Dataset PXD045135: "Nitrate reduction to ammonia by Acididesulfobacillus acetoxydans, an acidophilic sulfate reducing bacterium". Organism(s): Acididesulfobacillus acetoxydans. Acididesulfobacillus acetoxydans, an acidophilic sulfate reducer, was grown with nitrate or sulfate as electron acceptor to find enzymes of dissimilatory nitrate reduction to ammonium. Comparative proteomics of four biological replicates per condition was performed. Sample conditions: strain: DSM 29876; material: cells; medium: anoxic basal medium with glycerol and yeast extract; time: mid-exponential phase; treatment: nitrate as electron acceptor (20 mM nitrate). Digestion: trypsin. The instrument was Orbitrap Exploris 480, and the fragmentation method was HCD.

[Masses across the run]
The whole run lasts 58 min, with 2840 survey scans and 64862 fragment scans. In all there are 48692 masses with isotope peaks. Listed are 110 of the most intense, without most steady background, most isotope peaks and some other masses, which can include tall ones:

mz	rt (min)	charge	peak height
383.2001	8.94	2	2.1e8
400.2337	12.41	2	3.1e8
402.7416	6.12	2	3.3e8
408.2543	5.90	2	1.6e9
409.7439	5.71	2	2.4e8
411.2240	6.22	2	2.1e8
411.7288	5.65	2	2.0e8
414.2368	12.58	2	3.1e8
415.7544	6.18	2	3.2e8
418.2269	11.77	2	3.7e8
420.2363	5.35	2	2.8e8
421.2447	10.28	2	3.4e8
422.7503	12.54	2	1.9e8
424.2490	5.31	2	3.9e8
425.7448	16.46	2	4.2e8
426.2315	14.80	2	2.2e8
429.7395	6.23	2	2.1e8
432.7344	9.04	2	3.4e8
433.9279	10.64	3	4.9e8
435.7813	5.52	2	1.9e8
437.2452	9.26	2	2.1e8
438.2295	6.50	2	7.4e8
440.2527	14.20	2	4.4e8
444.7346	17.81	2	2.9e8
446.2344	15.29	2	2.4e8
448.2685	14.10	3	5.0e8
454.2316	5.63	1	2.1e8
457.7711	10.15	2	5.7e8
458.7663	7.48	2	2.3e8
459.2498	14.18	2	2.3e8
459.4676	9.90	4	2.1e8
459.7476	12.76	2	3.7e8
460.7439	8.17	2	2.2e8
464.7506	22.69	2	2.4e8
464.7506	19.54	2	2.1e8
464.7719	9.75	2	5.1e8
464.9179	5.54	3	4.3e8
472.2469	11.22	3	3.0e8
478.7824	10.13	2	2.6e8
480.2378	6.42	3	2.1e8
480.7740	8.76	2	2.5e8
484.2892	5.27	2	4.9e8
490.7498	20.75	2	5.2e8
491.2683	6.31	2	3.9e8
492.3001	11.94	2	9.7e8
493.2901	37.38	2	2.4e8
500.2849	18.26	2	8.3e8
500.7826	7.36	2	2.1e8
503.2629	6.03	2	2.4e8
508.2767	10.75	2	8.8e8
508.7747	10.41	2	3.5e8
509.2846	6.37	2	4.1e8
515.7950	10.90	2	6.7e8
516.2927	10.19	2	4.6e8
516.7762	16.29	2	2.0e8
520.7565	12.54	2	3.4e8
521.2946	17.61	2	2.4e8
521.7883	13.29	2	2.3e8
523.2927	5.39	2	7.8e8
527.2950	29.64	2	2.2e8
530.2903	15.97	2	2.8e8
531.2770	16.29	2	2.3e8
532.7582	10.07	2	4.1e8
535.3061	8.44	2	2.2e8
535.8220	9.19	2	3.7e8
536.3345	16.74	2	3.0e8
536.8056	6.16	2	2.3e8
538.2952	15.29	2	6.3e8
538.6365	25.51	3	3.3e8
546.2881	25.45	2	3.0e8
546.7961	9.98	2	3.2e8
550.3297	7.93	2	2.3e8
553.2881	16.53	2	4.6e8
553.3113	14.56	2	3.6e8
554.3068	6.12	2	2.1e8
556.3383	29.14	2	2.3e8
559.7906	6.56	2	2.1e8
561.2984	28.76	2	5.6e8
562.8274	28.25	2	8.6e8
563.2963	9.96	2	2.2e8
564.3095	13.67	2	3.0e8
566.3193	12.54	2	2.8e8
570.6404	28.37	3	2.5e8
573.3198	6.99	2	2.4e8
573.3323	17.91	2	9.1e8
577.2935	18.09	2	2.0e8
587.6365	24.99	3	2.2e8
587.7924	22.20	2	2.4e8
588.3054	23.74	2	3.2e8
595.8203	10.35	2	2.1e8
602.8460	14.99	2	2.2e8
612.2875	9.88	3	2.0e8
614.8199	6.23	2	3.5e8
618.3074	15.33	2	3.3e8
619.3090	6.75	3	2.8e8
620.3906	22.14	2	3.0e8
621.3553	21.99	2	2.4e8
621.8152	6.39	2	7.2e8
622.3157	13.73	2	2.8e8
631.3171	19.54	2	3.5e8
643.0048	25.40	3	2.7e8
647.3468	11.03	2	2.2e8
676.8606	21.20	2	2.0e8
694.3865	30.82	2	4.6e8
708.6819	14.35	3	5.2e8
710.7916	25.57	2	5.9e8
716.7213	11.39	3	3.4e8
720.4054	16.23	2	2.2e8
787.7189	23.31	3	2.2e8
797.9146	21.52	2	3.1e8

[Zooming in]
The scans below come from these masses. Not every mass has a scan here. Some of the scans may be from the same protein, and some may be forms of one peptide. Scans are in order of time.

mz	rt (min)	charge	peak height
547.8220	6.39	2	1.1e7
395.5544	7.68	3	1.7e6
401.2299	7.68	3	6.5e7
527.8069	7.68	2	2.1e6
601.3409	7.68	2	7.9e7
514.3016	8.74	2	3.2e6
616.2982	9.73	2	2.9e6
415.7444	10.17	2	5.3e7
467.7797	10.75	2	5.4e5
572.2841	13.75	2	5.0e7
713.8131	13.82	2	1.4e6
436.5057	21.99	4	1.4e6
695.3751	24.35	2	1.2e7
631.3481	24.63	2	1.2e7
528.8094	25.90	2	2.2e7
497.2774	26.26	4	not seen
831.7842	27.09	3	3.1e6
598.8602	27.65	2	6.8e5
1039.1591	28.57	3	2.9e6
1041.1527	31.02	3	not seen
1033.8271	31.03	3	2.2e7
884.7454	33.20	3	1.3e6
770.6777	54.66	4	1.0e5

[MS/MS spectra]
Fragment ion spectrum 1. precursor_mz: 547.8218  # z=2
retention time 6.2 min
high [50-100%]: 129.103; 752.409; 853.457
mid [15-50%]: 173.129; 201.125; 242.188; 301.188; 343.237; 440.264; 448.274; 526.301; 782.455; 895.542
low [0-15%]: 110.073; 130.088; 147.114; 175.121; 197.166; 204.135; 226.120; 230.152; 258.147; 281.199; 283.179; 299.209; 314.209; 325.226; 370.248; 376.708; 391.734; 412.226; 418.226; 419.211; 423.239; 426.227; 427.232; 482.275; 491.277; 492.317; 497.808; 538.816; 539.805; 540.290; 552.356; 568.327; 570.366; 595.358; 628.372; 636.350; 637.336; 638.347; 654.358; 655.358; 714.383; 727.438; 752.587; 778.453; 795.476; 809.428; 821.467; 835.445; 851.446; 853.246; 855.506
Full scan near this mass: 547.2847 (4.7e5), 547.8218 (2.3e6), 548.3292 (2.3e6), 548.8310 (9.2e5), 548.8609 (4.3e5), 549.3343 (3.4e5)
Fragment annotation: 175.121: y1; 226.120: internal-QP; 230.152: internal-KT; 242.188: b2; 325.226: b3-H2O; 343.237: b3; 376.708: y7^2; 418.226: y8-H2O^2; 423.239: y4-NH3; 427.232: y8^2; 440.264: y4; 482.275: y9-H2O^2; 491.277: y9^2; 538.816: precursor-H2O^2; 568.327: y5; 638.347: b6-NH3; 655.358: y6; 752.409: y7; 835.445: y8-H2O; 853.457: y8
Putative IDs:
#1 LKTPSQPPAR - very strong, 99%

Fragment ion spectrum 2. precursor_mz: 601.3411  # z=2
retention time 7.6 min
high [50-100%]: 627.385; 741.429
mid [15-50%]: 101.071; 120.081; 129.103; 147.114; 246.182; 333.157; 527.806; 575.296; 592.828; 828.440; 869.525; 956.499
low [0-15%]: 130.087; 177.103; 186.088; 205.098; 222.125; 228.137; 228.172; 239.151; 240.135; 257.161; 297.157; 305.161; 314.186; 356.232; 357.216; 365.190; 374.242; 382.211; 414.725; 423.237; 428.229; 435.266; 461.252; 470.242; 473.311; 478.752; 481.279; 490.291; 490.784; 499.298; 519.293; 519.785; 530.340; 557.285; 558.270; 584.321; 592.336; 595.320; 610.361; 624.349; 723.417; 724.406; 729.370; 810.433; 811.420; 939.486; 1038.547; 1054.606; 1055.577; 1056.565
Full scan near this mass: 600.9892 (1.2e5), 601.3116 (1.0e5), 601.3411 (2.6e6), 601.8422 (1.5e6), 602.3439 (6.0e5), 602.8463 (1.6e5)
Fragment annotation: 101.071: Q immonium; 120.081: F immonium; 129.103: y1-H2O; 130.087: y1-NH3; 147.114: y1; 177.103: a2; 186.088: internal-GQ; 205.098: b2; 228.137: internal-VQ; 228.172: y2-H2O; 246.182: y2; 257.161: internal-QK; 305.161: a3; 314.186: internal-GQK; 333.157: b3; 356.232: y3-H2O; 357.216: y3-NH3; 365.190: b7^2; 374.242: y3; 382.211: internal-PGVQ; 414.725: b8^2; 428.229: internal-GQKN; 435.266: y8^2; 461.252: b4; 470.242: b9-NH3^2; 473.311: y4; 478.752: b9^2; 481.279: internal-PGVQV; 490.784: y9-NH3^2; 499.298: y9^2; 519.293: y10-NH3^2; 527.806: y10^2; 557.285: b5-H2O; 558.270: b5-NH3; 575.296: b5; 592.336: precursor-H2O^2; 592.828: precursor-NH3^2; 610.361: y6-NH3; 627.385: y6; 724.406: y7-NH3; 729.370: b7; 741.429: y7; 810.433: b8-H2O; 811.420: b8-NH3; 828.440: b8; 869.525: y8; 956.499: b9; 1038.547: b10-NH3; 1054.606: y10; 1055.577: b10
Putative IDs:
#1 FGQKNPGVQVK - very strong, 99%

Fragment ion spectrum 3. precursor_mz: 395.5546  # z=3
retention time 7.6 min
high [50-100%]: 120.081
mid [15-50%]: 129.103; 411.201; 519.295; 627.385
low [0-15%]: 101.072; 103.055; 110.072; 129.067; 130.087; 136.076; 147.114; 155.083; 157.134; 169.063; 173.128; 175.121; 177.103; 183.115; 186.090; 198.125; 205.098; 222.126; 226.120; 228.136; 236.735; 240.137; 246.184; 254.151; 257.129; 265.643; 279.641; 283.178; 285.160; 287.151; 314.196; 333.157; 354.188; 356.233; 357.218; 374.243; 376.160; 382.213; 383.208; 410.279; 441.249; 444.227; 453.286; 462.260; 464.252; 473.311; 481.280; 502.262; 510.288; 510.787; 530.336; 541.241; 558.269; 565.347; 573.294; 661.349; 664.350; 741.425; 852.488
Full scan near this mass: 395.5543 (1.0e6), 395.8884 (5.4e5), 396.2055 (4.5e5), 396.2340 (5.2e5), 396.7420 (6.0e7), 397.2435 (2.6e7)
Fragment annotation: 101.072: Q immonium; 120.081: F immonium; 129.103: y1-H2O; 130.087: y1-NH3; 147.114: y1; 155.083: internal-PG; 177.103: a2; 186.090: internal-GQ; 198.125: internal-KN(-17.03)-CO; 205.098: b2; 222.126: b4-H2O^2; 226.120: internal-KN(-17.03); 228.136: internal-VQ; 246.184: y2; 254.151: internal-PGV; 279.641: b5^2; 285.160: internal-GVQ; 314.196: y6^2; 333.157: b3; 354.188: y7-NH3^2; 356.233: y3-H2O; 357.218: y3-NH3; 374.243: y3; 382.213: internal-PGVQ; 411.201: internal-GQKN(-17.03); 444.227: b4-NH3; 473.311: y4; 481.280: internal-PGVQV; 510.787: y10-NH3^2; 519.295: y10^2; 530.336: y5; 541.241: b5-NH3; 558.269: b5; 627.385: y6; 852.488: y8
Putative IDs:
#1 FGQKN(-17.03)PGVQVK - weak, 40%
#2 FGQ(-17.03)KNPGVQVK - very weak, 30%
The site of the modification is ambiguous.

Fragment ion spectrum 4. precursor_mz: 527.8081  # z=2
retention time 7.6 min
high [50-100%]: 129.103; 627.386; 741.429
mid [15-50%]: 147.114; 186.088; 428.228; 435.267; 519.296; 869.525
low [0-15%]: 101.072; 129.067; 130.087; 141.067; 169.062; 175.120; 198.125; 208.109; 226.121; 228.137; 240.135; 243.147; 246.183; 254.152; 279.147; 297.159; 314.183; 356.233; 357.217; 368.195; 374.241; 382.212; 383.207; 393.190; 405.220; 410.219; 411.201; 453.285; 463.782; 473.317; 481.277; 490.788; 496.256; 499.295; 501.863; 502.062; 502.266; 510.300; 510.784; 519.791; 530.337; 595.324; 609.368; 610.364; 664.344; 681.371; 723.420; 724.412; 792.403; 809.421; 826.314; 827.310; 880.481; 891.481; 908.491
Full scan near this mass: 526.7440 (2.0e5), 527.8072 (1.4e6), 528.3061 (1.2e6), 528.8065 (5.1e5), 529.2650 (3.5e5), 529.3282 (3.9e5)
Relative to scan 2, this peptide measures about 147.07 Da lighter. The two peak together, so the shorter may have broken off the longer in the ion source. Shared peaks include scan 2's y2, y3, y4, y6, y7, y8, y8^2 and y9^2. Shifted by that mass: that scan's b3 to 186.088 (b2 here), b4 to 314.183 (b3 here), b5 to 428.228 (b4 here), b8 to 681.371 (b7 here), b9 to 809.421 (b8 here).
Fragment annotation: 101.072: Q immonium; 129.103: y1-H2O; 130.087: y1-NH3; 147.114: y1; 169.062: b2-NH3; 186.088: b2; 228.137: internal-VQ; 243.147: internal-KN; 246.183: y2; 254.152: internal-PGV; 297.159: b3-NH3; 314.183: b3; 356.233: y3-H2O; 357.217: y3-NH3; 368.195: internal-NPGV; 374.241: y3; 382.212: internal-PGVQ; 405.220: b8^2; 410.219: b4-H2O; 411.201: b4-NH3; 428.228: b4; 435.267: y8^2; 473.317: y4; 481.277: internal-PGVQV; 490.788: y9-NH3^2; 499.295: y9^2; 519.296: precursor-NH3^2; 530.337: y5; 610.364: y6-NH3; 627.386: y6; 664.344: b7-NH3; 681.371: b7; 741.429: y7; 792.403: b8-NH3; 809.421: b8; 869.525: y8; 891.481: b9-NH3; 908.491: b9
Putative IDs:
#1 GQKNPGVQVK - very strong, 99%

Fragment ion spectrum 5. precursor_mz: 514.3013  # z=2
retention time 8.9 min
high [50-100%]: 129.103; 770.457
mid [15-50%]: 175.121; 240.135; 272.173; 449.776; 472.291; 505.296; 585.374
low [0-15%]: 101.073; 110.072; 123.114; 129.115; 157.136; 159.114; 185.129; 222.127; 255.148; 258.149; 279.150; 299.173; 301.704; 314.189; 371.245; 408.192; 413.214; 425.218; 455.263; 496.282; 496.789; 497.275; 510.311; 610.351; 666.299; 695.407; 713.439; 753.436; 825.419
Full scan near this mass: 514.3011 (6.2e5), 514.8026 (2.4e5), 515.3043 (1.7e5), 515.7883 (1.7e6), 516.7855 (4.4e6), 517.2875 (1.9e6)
Fragment annotation: 101.073: Q immonium; 129.115: R immonium; 175.121: y1; 240.135: b2-H2O; 255.148: y2-NH3; 258.149: b2; 272.173: y2; 299.173: internal-GQL; 371.245: y3; 425.218: b4-H2O; 449.776: y8^2; 455.263: y4-NH3; 472.291: y4; 505.296: precursor-H2O^2; 585.374: y5; 713.439: y6; 753.436: y7-NH3; 770.457: y7
Putative IDs:
#1 EKGQLTVPR - very strong, 99%

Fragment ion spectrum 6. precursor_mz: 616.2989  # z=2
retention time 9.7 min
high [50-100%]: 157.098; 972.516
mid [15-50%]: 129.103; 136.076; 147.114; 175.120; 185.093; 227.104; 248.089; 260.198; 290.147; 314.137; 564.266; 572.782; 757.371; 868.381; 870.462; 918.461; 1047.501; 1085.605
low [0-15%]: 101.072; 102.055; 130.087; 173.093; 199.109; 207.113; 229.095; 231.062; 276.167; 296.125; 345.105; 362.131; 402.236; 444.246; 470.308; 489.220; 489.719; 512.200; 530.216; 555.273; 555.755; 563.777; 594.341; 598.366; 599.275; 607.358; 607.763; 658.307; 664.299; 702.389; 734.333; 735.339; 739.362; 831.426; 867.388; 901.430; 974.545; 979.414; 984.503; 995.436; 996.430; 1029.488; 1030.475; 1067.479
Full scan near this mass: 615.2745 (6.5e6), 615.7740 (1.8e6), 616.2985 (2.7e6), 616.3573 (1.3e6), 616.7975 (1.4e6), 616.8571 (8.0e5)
Fragment annotation: 102.055: E immonium; 157.098: a2; 185.093: b2; 199.109: internal-PE-CO; 227.104: internal-PE; 229.095: internal-NN; 231.062: y2-NH3; 248.089: y2; 296.125: b3-H2O; 314.137: b3; 345.105: y3-NH3; 362.131: y3; 444.246: internal-SEKV; 512.200: b5-H2O; 530.216: b5; 563.777: y10-H2O^2; 564.266: y10-NH3^2; 572.782: y10^2; 658.307: b6; 702.389: y6; 739.362: b7-H2O; 757.371: b7; 831.426: y7; 870.462: b8; 901.430: y8-NH3; 918.461: y8; 984.503: b9; 1029.488: y9-H2O; 1030.475: y9-NH3; 1047.501: y9
Putative IDs:
#1 SPESEKVLNND - very strong, 99%

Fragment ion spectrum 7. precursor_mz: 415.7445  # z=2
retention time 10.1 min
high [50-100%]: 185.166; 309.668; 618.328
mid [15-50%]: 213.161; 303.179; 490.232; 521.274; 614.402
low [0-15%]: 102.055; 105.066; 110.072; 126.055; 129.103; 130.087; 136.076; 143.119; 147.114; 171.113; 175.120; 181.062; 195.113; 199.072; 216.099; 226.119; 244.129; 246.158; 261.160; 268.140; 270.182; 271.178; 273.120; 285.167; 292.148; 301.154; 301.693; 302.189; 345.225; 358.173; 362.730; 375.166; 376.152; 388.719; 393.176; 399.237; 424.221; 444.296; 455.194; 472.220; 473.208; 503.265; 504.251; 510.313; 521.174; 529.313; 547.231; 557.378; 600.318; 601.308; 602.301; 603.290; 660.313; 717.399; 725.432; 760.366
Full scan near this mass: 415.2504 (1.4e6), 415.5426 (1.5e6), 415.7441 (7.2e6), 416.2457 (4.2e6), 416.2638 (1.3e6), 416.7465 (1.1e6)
Fragment annotation: 129.103: y1-H2O; 130.087: y1-NH3; 136.076: Y immonium; 147.114: y1; 185.166: a2; 195.113: internal-PP; 213.161: b2; 244.129: y2-NH3; 261.160: y2; 301.154: y5-NH3^2; 309.668: y5^2; 375.166: internal-PYN; 424.221: y3; 472.220: internal-PPYN; 503.265: y4-H2O; 504.251: y4-NH3; 521.274: y4; 618.328: y5; 717.399: y6
Putative IDs:
#1 IVPPYNK - very strong, 99%

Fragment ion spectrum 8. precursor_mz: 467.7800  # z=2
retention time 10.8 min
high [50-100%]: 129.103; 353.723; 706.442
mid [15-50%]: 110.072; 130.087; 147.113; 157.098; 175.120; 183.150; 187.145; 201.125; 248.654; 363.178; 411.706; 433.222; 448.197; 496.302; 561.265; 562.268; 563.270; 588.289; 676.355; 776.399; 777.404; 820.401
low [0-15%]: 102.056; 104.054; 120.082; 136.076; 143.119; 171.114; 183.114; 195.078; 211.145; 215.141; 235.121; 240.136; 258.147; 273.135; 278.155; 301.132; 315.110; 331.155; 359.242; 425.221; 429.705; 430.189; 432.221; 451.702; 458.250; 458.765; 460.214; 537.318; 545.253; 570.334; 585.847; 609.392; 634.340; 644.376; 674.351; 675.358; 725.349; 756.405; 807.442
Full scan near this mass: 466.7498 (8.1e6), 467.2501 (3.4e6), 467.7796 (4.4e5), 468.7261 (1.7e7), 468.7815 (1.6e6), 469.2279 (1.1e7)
Fragment annotation: 102.056: a1; 110.072: H immonium; 175.120: y1; 201.125: a2; 248.654: y4^2; 353.723: y6^2; 359.242: y3; 496.302: y4; 609.392: y5; 706.442: y6
Putative IDs:
#1 EVPIHAIR - very strong, 98%
Probable co-eluting peptide: GVTLEGREA/2 at m/z 466.25, with 157.098: b2; 258.147: b3; 432.221: y4; 561.265: y5; 674.351: y6

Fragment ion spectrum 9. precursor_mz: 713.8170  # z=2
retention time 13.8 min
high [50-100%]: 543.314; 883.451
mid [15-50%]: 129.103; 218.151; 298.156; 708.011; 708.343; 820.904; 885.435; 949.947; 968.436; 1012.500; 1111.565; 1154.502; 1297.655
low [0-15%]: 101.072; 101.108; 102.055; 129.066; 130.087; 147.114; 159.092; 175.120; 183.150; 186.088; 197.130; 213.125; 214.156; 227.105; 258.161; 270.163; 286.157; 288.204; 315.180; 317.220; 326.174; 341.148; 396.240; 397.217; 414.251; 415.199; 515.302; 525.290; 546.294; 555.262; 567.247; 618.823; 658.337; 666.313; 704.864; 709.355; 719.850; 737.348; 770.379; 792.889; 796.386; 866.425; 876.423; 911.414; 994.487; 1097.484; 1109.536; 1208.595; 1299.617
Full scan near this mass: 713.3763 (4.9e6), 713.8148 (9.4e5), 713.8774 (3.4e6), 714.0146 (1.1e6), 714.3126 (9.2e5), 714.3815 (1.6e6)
Fragment annotation: 101.072: a2; 102.055: E immonium; 129.066: b2; 175.120: y1; 186.088: b3; 288.204: y2; 546.294: y4; 709.355: y5; 796.386: y6; 911.414: y7; 968.436: y8; 1097.484: y9; 1154.502: y10
Putative IDs:
#1 GAGSGEGDSYEELR - strong, 90%
Probable co-eluting peptide: KWVEPQDPEVAK/2 at m/z 713.38, with 147.114: y1; 218.151: y2; 315.180: b2; 317.220: y3; 414.251: b3; 543.314: y5; 883.451: y8; 1012.500: y9; 1109.536: b9; 1111.565: y10; 1208.595: b10; 1297.655: y11

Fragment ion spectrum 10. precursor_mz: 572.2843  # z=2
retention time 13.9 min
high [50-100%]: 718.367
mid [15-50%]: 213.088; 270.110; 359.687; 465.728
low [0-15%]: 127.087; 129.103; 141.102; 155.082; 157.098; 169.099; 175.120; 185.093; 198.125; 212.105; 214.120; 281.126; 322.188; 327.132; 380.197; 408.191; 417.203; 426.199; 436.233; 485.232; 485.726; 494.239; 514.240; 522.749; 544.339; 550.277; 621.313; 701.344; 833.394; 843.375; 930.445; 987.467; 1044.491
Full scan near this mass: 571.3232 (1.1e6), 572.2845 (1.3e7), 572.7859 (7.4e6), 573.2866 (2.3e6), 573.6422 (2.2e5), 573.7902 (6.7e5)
Fragment annotation: 127.087: internal-GP-CO; 129.103: a2; 141.102: internal-PA-CO; 155.082: internal-GP; 157.098: b2; 169.099: internal-PA; 175.120: y1; 185.093: internal-PD-CO; 212.105: internal-GGP; 213.088: internal-PD; 214.120: b3; 270.110: internal-GPD; 322.188: y2; 327.132: internal-GGPD; 359.687: y6^2; 408.191: b5-H2O; 417.203: y7^2; 426.199: b5; 436.233: y3; 465.728: y8^2; 485.232: y9-H2O^2; 485.726: y9-NH3^2; 494.239: y9^2; 514.240: y10-NH3^2; 522.749: y10^2; 550.277: y4; 621.313: y5; 701.344: y6-NH3; 718.367: y6; 833.394: y7; 930.445: y8; 987.467: y9; 1044.491: y10
Putative IDs:
#1 VGGPDPANNFR - very strong, 99%

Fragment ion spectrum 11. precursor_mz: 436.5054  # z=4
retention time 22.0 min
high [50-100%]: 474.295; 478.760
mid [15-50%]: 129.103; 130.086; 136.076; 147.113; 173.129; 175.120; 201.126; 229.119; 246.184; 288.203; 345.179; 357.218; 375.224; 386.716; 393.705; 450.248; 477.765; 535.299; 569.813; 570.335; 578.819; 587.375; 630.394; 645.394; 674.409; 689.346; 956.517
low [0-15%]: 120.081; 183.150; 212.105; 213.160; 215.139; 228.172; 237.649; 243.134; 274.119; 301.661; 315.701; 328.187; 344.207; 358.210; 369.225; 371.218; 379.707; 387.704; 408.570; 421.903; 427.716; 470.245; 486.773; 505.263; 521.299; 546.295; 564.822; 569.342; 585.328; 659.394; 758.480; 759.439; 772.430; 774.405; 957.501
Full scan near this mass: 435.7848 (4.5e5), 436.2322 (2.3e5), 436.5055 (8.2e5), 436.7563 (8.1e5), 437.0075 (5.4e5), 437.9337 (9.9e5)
Fragment annotation: 129.103: y1-H2O; 130.086: y1-NH3; 147.113: y1; 173.129: internal-LS-CO; 201.126: internal-LS; 212.105: internal-PN; 213.160: internal-IV; 228.172: y2-H2O; 229.119: internal-VE; 237.649: y4^2; 246.184: y2; 328.187: internal-VEV; 345.179: b6^2; 357.218: y3-H2O; 375.224: y3; 393.705: b7^2; 450.248: b8^2; 470.245: b9-NH3^2; 474.295: y4; 478.760: b9^2; 505.263: internal-HRPN; 535.299: b10^2; 569.813: b11-H2O^2; 578.819: b11^2; 587.375: y5; 674.409: y6; 689.346: b6; 956.517: b9
Putative IDs:
#1 SPHRPNPIGLSIVEVK - very strong, 99%

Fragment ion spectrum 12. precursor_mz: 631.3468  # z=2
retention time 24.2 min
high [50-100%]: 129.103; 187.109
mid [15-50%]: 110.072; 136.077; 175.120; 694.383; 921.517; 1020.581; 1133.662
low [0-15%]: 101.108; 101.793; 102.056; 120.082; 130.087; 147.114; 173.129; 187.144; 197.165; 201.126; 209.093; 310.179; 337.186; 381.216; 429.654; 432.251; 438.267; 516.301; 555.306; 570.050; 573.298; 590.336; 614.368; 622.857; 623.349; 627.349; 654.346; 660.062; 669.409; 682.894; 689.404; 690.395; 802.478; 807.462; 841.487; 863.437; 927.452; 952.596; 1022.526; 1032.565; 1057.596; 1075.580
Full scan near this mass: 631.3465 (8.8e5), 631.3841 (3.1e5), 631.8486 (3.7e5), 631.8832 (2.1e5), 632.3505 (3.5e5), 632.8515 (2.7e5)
Fragment annotation: 101.108: K immonium; 102.056: E immonium; 120.082: F immonium; 173.129: a2; 187.109: y2; 201.126: b2; 573.298: y6; 590.336: b5; 654.346: y7-H2O; 689.404: b6; 802.478: b7; 841.487: b8-H2O; 1057.596: b10-H2O; 1075.580: b10
Putative IDs:
#1 LSFNKVIGSEPA - strong, 90%
Probable co-eluting peptide: KLVNIAIEAYK/2 at m/z 631.38, with 147.114: y1; 310.179: y2; 381.216: y3; 623.349: y5; 694.383: y6; 921.517: y8; 952.596: b9; 1020.581: y9; 1133.662: y10

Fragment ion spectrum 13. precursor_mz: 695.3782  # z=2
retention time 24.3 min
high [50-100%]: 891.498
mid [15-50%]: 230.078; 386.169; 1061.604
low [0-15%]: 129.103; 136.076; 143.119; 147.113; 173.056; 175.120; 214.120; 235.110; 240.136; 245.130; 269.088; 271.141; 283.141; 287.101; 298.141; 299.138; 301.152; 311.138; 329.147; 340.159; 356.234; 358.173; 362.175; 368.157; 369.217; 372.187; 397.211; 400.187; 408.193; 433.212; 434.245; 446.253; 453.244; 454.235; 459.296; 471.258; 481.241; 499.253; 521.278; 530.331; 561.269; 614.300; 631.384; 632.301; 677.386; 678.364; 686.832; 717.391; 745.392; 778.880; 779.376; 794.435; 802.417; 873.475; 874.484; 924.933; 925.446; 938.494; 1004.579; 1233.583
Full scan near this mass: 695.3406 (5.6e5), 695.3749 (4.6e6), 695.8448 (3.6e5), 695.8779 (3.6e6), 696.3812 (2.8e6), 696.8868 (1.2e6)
Fragment annotation: 129.103: y1-H2O; 136.076: Y immonium; 147.113: y1; 173.056: b2; 214.120: internal-GGV; 230.078: b3; 271.141: internal-AQA; 301.152: a4; 311.138: b4-H2O; 329.147: b4; 358.173: a5; 362.175: internal-PYT; 368.157: b5-H2O; 372.187: internal-TAQA; 386.169: b5; 433.212: internal-PYTA; 446.253: y8^2; 459.296: y4; 471.258: a6; 481.241: b6-H2O; 499.253: b6; 530.331: y5; 561.269: internal-PYTAQ; 631.384: y6; 891.498: y8; 1004.579: y9; 1061.604: y10
Putative IDs:
#1 DGGVGIPYTAQAIK - very strong, 99%

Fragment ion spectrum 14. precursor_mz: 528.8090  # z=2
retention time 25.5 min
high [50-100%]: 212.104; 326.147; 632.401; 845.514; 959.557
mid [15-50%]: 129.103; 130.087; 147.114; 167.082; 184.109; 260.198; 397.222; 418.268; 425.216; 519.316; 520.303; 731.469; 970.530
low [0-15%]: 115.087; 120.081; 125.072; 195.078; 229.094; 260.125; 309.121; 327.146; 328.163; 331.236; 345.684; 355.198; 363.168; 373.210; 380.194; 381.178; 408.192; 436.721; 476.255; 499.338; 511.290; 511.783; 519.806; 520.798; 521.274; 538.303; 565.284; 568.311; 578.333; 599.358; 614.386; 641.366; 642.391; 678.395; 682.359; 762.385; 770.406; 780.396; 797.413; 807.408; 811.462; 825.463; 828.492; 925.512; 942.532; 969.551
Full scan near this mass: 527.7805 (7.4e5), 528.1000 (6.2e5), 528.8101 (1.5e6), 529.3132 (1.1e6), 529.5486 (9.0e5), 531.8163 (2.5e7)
Fragment annotation: 129.103: y1-H2O; 130.087: y1-NH3; 147.114: y1; 184.109: a2; 195.078: b2-NH3; 212.104: b2; 229.094: internal-NN; 260.125: internal-TSA; 260.198: y2; 309.121: b3-NH3; 326.147: b3; 328.163: internal-NNV; 331.236: y3; 373.210: internal-LTSA; 397.222: a4; 408.192: b4-NH3; 418.268: y4; 425.216: b4; 519.316: y5; 519.806: precursor-H2O^2; 521.274: b5-NH3; 538.303: b5; 614.386: y6-H2O; 632.401: y6; 731.469: y7; 780.396: b8-NH3; 797.413: b8; 828.492: y8-NH3; 845.514: y8; 942.532: y9-NH3; 959.557: y9
Putative IDs:
#1 PNNVLTSALK - very strong, 99%

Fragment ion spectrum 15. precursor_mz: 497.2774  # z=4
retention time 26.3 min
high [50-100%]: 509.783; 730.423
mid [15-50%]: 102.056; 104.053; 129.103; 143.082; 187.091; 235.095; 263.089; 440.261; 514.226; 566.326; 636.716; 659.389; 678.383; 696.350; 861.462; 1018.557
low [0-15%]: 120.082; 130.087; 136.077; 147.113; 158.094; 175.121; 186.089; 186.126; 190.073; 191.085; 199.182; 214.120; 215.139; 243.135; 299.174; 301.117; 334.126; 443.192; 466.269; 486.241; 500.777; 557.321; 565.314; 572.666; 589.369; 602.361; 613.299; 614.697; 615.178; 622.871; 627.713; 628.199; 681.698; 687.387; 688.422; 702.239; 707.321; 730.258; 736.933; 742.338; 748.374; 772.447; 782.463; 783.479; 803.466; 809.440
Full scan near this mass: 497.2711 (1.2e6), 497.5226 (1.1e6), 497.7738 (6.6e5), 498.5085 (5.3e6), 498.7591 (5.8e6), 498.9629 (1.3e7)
Fragment annotation: 102.056: E immonium; 129.103: y1-H2O; 130.087: y1-NH3; 147.113: y1; 186.126: a2; 214.120: b2; 301.117: internal-NDA; 443.192: b4; 466.269: y8^2; 500.777: y9-H2O^2; 509.783: y9^2; 514.226: b5; 557.321: y10-H2O^2; 566.326: y10^2; 589.369: y5; 613.299: b6; 622.871: y11^2; 678.383: y12-H2O^2; 687.387: y12^2; 736.933: y13^2; 742.338: b7; 772.447: y14^2; 803.466: y7; 1018.557: y9
Putative IDs:
#1 NVNDAVELISQDVKEGKK - strong, 90%

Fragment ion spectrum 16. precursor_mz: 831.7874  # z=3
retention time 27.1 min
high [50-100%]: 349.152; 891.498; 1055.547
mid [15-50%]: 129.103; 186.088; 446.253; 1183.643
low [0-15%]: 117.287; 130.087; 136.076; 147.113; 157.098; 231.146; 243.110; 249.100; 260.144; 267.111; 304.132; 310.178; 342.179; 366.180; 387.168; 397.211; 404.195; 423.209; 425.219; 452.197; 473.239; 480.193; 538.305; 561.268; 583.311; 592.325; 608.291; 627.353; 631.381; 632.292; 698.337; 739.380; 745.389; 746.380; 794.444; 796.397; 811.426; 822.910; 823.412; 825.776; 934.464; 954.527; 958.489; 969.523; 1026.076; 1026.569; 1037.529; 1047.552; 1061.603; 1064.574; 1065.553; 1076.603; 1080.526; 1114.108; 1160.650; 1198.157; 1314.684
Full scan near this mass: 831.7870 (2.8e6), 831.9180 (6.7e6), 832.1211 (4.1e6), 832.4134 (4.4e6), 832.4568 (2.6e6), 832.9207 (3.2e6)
Compared with scan 13, the neutral mass is about 1103.60 Da heavier. The peaks in common include scan 13's y1, y6, y8, y8^2 and y10.
Fragment annotation: 129.103: a2; 130.087: y1-NH3; 136.076: Y immonium; 147.113: y1; 157.098: b2; 243.110: internal-GGQ; 342.179: b4; 425.219: b5-H2O; 446.253: y8^2; 538.305: b6-H2O; 561.268: internal-PYTAQ; 631.381: y6; 745.389: b16^2; 794.444: y7; 825.776: precursor-H2O^3; 891.498: y8; 969.523: y19^2; 1026.076: y20^2; 1026.569: y20^2 13C; 1061.603: y10
Putative IDs:
#1 VGGQTISYGLKDGGVGIPYTAQAIK - strong, 90%
Probable co-eluting peptide: ANYMKPFIDSVSYK/2 at m/z 831.92, with 186.088: b2; 310.178: y2; 349.152: b3; 397.211: y3; 480.193: b4; 583.311: y5; 608.291: b5; 698.337: y6; 811.426: y7; 958.489: y8; 1055.547: y9; 1080.526: b9; 1183.643: y10; 1314.684: y11

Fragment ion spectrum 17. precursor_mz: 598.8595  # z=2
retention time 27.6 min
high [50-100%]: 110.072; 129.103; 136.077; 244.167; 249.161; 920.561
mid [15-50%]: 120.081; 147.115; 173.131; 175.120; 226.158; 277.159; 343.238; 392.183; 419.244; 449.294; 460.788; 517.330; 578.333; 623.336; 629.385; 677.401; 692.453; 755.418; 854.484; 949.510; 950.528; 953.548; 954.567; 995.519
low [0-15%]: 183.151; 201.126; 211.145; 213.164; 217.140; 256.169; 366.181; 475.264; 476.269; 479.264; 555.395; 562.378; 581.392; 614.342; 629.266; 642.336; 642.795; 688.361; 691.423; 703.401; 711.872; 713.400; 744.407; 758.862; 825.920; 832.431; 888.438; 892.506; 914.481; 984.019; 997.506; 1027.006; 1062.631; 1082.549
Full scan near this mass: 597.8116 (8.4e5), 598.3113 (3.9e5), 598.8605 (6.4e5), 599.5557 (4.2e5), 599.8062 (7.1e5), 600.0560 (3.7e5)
Fragment annotation: 110.072: H immonium; 129.103: y1-H2O; 136.077: Y immonium; 147.115: y1; 213.164: internal-LV; 226.158: y2-H2O; 244.167: y2; 249.161: a2; 277.159: b2; 343.238: y3; 366.181: internal-DLH; 392.183: b3; 449.294: internal-HLVV; 460.788: y8^2; 479.264: internal-IDLH; 517.330: y9^2; 555.395: y5; 642.336: b5; 692.453: y6; 755.418: b6; 854.484: b7; 920.561: y8; 953.548: b8
Putative IDs:
#1 YIDLHLVVPK - very strong, 99%

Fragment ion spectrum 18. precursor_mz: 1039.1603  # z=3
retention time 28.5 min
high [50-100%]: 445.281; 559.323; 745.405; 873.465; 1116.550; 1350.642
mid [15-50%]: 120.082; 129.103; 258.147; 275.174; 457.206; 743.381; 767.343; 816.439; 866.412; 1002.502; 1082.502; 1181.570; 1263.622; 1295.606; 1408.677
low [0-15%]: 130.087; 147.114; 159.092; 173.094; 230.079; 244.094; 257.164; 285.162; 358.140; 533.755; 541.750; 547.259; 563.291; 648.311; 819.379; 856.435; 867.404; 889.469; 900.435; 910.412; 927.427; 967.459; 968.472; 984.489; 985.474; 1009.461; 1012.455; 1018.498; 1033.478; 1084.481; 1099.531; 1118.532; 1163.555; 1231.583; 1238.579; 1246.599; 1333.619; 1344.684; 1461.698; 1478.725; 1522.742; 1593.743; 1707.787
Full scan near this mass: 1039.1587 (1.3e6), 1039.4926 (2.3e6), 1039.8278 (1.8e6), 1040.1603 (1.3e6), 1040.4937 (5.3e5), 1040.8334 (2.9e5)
Fragment annotation: 120.082: F immonium; 129.103: y1-H2O; 130.087: y1-NH3; 147.114: y1; 159.092: W immonium; 173.094: b2; 230.079: internal-ND; 244.094: internal-DQ; 257.164: y2-H2O; 258.147: y2-NH3; 275.174: y2; 358.140: internal-NDQ; 445.281: y4; 541.750: b10^2; 559.323: y5; 563.291: b5; 648.311: b13^2; 745.405: y6; 767.343: b7; 816.439: y7; 819.379: b16^2; 856.435: y8-NH3; 866.412: b8; 873.465: y8; 967.459: b9; 984.489: y9-H2O; 985.474: y9-NH3; 1002.502: y9; 1018.498: b10-CH4SO; 1033.478: precursor-NH3^3; 1082.502: b10; 1099.531: y10-NH3; 1116.550: y10; 1163.555: b11-H2O; 1181.570: b11; 1238.579: b12; 1246.599: y11-NH3; 1263.622: y11; 1295.606: b13; 1333.619: y12-NH3; 1344.684: b14-CH4SO; 1350.642: y12; 1408.677: b14; 1461.698: y13-NH3; 1478.725: y13; 1522.742: b15; 1593.743: y14; 1707.787: y15
Putative IDs:
#1 ATFKDGM(+15.99)VTDVGGINDQSFNEGAWNGLQK - very strong, 99%

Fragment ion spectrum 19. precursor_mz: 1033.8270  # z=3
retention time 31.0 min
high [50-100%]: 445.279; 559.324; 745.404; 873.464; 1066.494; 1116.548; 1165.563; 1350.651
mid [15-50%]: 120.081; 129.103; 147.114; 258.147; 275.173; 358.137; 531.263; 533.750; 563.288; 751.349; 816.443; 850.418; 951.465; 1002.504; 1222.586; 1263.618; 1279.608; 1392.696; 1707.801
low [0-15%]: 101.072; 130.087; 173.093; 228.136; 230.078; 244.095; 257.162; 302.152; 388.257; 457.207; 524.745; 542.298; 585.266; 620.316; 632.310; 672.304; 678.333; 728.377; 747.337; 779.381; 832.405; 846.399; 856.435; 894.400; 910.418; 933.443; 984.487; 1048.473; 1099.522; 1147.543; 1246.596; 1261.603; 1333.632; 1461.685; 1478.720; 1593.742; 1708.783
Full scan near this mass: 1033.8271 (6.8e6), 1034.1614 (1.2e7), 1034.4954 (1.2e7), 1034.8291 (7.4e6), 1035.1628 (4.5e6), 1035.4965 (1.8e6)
Relative to scan 18, the neutral mass is about 16.00 Da lighter. Recurring here: that scan's y7, y8, y9, y10, y11, y12, y13 and y14. Shifted by that mass, divided by the ion's charge: scan 18's b7 to 751.349, b8 to 850.418, b9 to 951.465, b10 to 1066.494, b10^2 to 533.750.
Fragment annotation: 101.072: Q immonium; 120.081: F immonium; 129.103: y1-H2O; 130.087: y1-NH3; 147.114: y1; 173.093: b2; 228.136: internal-IN; 230.078: internal-ND; 244.095: internal-DQ; 257.162: y2-H2O; 258.147: y2-NH3; 275.173: y2; 302.152: b3-H2O; 358.137: internal-NDQ; 388.257: y3; 445.279: y4; 524.745: b10-H2O^2; 533.750: b10^2; 542.298: y5-NH3; 559.324: y5; 563.288: b5; 632.310: y11^2; 728.377: y6-NH3; 745.404: y6; 751.349: b7; 816.443: y7; 832.405: b8-H2O; 850.418: b8; 856.435: y8-NH3; 873.464: y8; 910.418: b18-NH3^2; 951.465: b9; 984.487: y9-H2O; 1002.504: y9; 1066.494: b10; 1099.522: y10-NH3; 1116.548: y10; 1147.543: b11-H2O; 1165.563: b11; 1222.586: b12; 1246.596: y11-NH3; 1261.603: b13-H2O; 1263.618: y11; 1279.608: b13; 1333.632: y12-NH3; 1350.651: y12; 1392.696: b14; 1461.685: y13-NH3; 1478.720: y13; 1593.742: y14
Putative IDs:
#1 ATFKDGMVTDVGGINDQSFNEGAWNGLQK - very strong, 99%

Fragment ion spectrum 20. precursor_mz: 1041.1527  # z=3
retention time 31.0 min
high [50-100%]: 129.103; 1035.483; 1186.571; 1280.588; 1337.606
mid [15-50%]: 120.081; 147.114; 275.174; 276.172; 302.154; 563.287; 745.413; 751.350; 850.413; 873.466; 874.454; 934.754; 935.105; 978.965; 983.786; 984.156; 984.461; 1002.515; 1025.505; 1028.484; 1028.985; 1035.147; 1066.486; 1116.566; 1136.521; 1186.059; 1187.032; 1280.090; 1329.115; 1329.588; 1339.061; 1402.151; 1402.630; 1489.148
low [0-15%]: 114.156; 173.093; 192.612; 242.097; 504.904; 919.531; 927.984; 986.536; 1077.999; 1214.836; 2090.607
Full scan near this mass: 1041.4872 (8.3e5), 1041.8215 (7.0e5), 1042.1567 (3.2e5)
Fragment annotation: 120.081: F immonium; 129.103: y1-H2O; 147.114: y1; 173.093: b2; 275.174: y2; 276.172: internal-FK; 302.154: b3-H2O; 563.287: b5; 745.413: y6; 751.350: b7; 850.413: b8; 873.466: y8; 978.965: y18^2; 1002.515: y9; 1028.484: y19^2; 1028.985: y19^2 13C; 1035.147: precursor-H2O^3; 1035.483: precursor-NH3^3; 1066.486: b10; 1116.566: y10; 1136.521: y21^2; 1186.059: y22^2; 1186.571: y22^2 13C; 1280.090: y24^2; 1280.588: y24^2 13C; 1337.606: y25^2
Putative IDs:
#1 ATFKDGMVTDVGGINDQSFNEGAWNGLQK and a sodium ion in place of a proton (+21.982 Da), position not fixed by the fragments - weak, 40%

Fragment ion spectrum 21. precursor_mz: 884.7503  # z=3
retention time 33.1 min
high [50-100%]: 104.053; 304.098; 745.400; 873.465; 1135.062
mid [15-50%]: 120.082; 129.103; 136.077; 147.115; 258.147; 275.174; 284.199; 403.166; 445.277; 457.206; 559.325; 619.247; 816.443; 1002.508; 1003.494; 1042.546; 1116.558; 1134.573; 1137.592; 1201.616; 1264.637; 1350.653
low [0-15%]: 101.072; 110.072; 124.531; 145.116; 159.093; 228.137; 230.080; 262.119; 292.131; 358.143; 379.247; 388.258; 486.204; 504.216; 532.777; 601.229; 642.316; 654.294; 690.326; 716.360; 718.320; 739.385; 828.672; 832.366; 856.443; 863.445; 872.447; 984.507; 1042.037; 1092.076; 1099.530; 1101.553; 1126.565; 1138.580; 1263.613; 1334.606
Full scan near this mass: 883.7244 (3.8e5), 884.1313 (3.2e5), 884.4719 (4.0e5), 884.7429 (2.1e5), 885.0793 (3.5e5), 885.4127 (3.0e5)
Compared with scan 19, this peptide measures about 447.23 Da lighter. Shared peaks include scan 19's y5, y6, y7, y8, y9, y10, y11 and y12. Shifted by that mass: that scan's b11 to 718.320 (b7 here), b13 to 832.366 (b9 here).
Fragment annotation: 101.072: Q immonium; 104.053: M immonium; 120.082: F immonium; 129.103: y1-H2O; 147.115: y1; 159.093: W immonium; 228.137: internal-IN; 230.080: internal-ND; 258.147: y2-NH3; 262.119: internal-FN; 275.174: y2; 304.098: b3; 388.258: y3; 403.166: b4; 445.277: y4; 486.204: b5-H2O; 504.216: b5; 559.325: y5; 601.229: b6-H2O; 619.247: b6; 718.320: b7; 745.400: y6; 816.443: y7; 832.366: b9; 856.443: y8-NH3; 873.465: y8; 984.507: y9-H2O; 1002.508: y9; 1099.530: y10-NH3; 1116.558: y10; 1263.613: y11; 1350.653: y12
Putative IDs:
#1 DGMVTDVGGINDQSFNEGAWNGLQK - strong, 90%

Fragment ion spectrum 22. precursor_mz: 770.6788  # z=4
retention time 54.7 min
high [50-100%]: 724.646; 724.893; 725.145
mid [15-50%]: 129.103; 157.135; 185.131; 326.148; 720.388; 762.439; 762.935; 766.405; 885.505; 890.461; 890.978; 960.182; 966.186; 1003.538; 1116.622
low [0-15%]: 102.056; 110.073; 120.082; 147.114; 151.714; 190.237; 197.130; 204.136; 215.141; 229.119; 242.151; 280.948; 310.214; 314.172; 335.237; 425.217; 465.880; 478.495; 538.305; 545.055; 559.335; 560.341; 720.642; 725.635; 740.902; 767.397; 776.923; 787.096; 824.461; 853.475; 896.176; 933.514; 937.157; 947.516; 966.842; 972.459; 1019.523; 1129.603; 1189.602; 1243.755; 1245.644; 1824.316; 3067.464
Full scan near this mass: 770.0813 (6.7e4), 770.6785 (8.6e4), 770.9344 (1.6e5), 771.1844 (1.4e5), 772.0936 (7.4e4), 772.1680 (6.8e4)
Fragment annotation: 102.056: E immonium; 129.103: y1-H2O; 147.114: y1; 157.135: a2; 185.131: b2; 204.136: y2; 326.148: internal-PNN; 425.217: internal-PNNV; 560.341: y5; 724.646: y27^4; 724.893: y27^4 13C; 725.145: y27^4 13C2; 766.405: precursor-NH3^4; 824.461: y23^3; 890.461: y8; 933.514: y26^3; 1003.538: y9; 1116.622: y10; 1245.644: y11
Putative IDs:
#1 LAPNNVLTSALKNVNDAVELISQDVKEGK - strong, 90%

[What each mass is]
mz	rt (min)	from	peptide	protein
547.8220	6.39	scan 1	LKTPSQPPAR	Uncharacterized domain UPF0066, YaeB-like domain (A0A8S0Y2D2)
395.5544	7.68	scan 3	FGQKN(-17.03)PGVQVK (only a guess)	Basic membrane protein (A0A8S0XX55), if the peptide is right
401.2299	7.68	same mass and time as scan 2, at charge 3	FGQKNPGVQVK	Basic membrane protein (A0A8S0XX55)
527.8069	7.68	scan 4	GQKNPGVQVK	Basic membrane protein (A0A8S0XX55)
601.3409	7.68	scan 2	FGQKNPGVQVK	Basic membrane protein (A0A8S0XX55)
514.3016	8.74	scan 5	EKGQLTVPR	Probable transcriptional regulatory protein DEACI_2344 (A0A8S0XXE8)
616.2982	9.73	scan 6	SPESEKVLNND	Cation diffusion facilitator transporter (A0A8S0VX89)
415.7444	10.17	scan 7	IVPPYNK	Basic membrane protein (A0A8S0XX55)
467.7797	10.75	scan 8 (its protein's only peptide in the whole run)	EVPIHAIR	dapB (rests on one peptide)
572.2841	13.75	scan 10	VGGPDPANNFR	Probable transcriptional regulatory protein DEACI_2344 (A0A8S0XXE8)
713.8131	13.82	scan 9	GAGSGEGDSYEELR	Probable transcriptional regulatory protein DEACI_2344 (A0A8S0XXE8)
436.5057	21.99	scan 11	SPHRPNPIGLSIVEVK	Uncharacterized domain UPF0066, YaeB-like domain (A0A8S0Y2D2)
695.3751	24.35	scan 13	DGGVGIPYTAQAIK	Basic membrane protein (A0A8S0XX55)
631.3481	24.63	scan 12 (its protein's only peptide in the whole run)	LSFNKVIGSEPA	Glycosyl transferase, family 1 (A0A8S0X2X4) (rests on one peptide)
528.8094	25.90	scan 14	PNNVLTSALK	Basic membrane protein (A0A8S0XX55)
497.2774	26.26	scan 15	NVNDAVELISQDVKEGKK	Basic membrane protein (A0A8S0XX55)
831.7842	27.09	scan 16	VGGQTISYGLKDGGVGIPYTAQAIK	Basic membrane protein (A0A8S0XX55)
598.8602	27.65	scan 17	YIDLHLVVPK	Cation diffusion facilitator transporter (A0A8S0VX89)
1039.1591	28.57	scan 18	ATFKDGM(+15.99)VTDVGGINDQSFNEGAWNGLQK	Basic membrane protein (A0A8S0XX55)
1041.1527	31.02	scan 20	ATFKDGMVTDVGGINDQSFNEGAWNGLQK + a sodium ion in place of a proton (+21.982 Da) (site open) (only a guess)	Basic membrane protein (A0A8S0XX55), if the peptide is right
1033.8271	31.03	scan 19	ATFKDGMVTDVGGINDQSFNEGAWNGLQK	Basic membrane protein (A0A8S0XX55)
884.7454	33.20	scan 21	DGMVTDVGGINDQSFNEGAWNGLQK	Basic membrane protein (A0A8S0XX55)
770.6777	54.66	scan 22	LAPNNVLTSALKNVNDAVELISQDVKEGK	Basic membrane protein (A0A8S0XX55)

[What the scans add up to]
- Scans 1 and 11: 2 peptides of Uncharacterized domain UPF0066, YaeB-like domain (DEACI_1298, A0A8S0Y2D2). These scans cover residues 86-101 and 237-246 of its 250 residues.
- Scans 2, 4, 7, 13, 14, 15, 16, 18, 19, 21 and 22: 10 peptides of Basic membrane protein (DEACI_0588, A0A8S0XX55). These scans cover residues 38-77, 262-316 and 338-344 of its 355 residues. Scans 3 and 20 may belong here too.
- Scans 5, 9 and 10: 3 peptides of Probable transcriptional regulatory protein DEACI_2344 (DEACI_2344, A0A8S0XXE8). These scans cover residues 38-48, 73-86 and 136-144 of its 250 residues.
- Scans 6 and 17: 2 peptides of Cation diffusion facilitator transporter (DEACI_2370, A0A8S0VX89). These scans cover residues 240-249 and 318-328 of its 328 residues.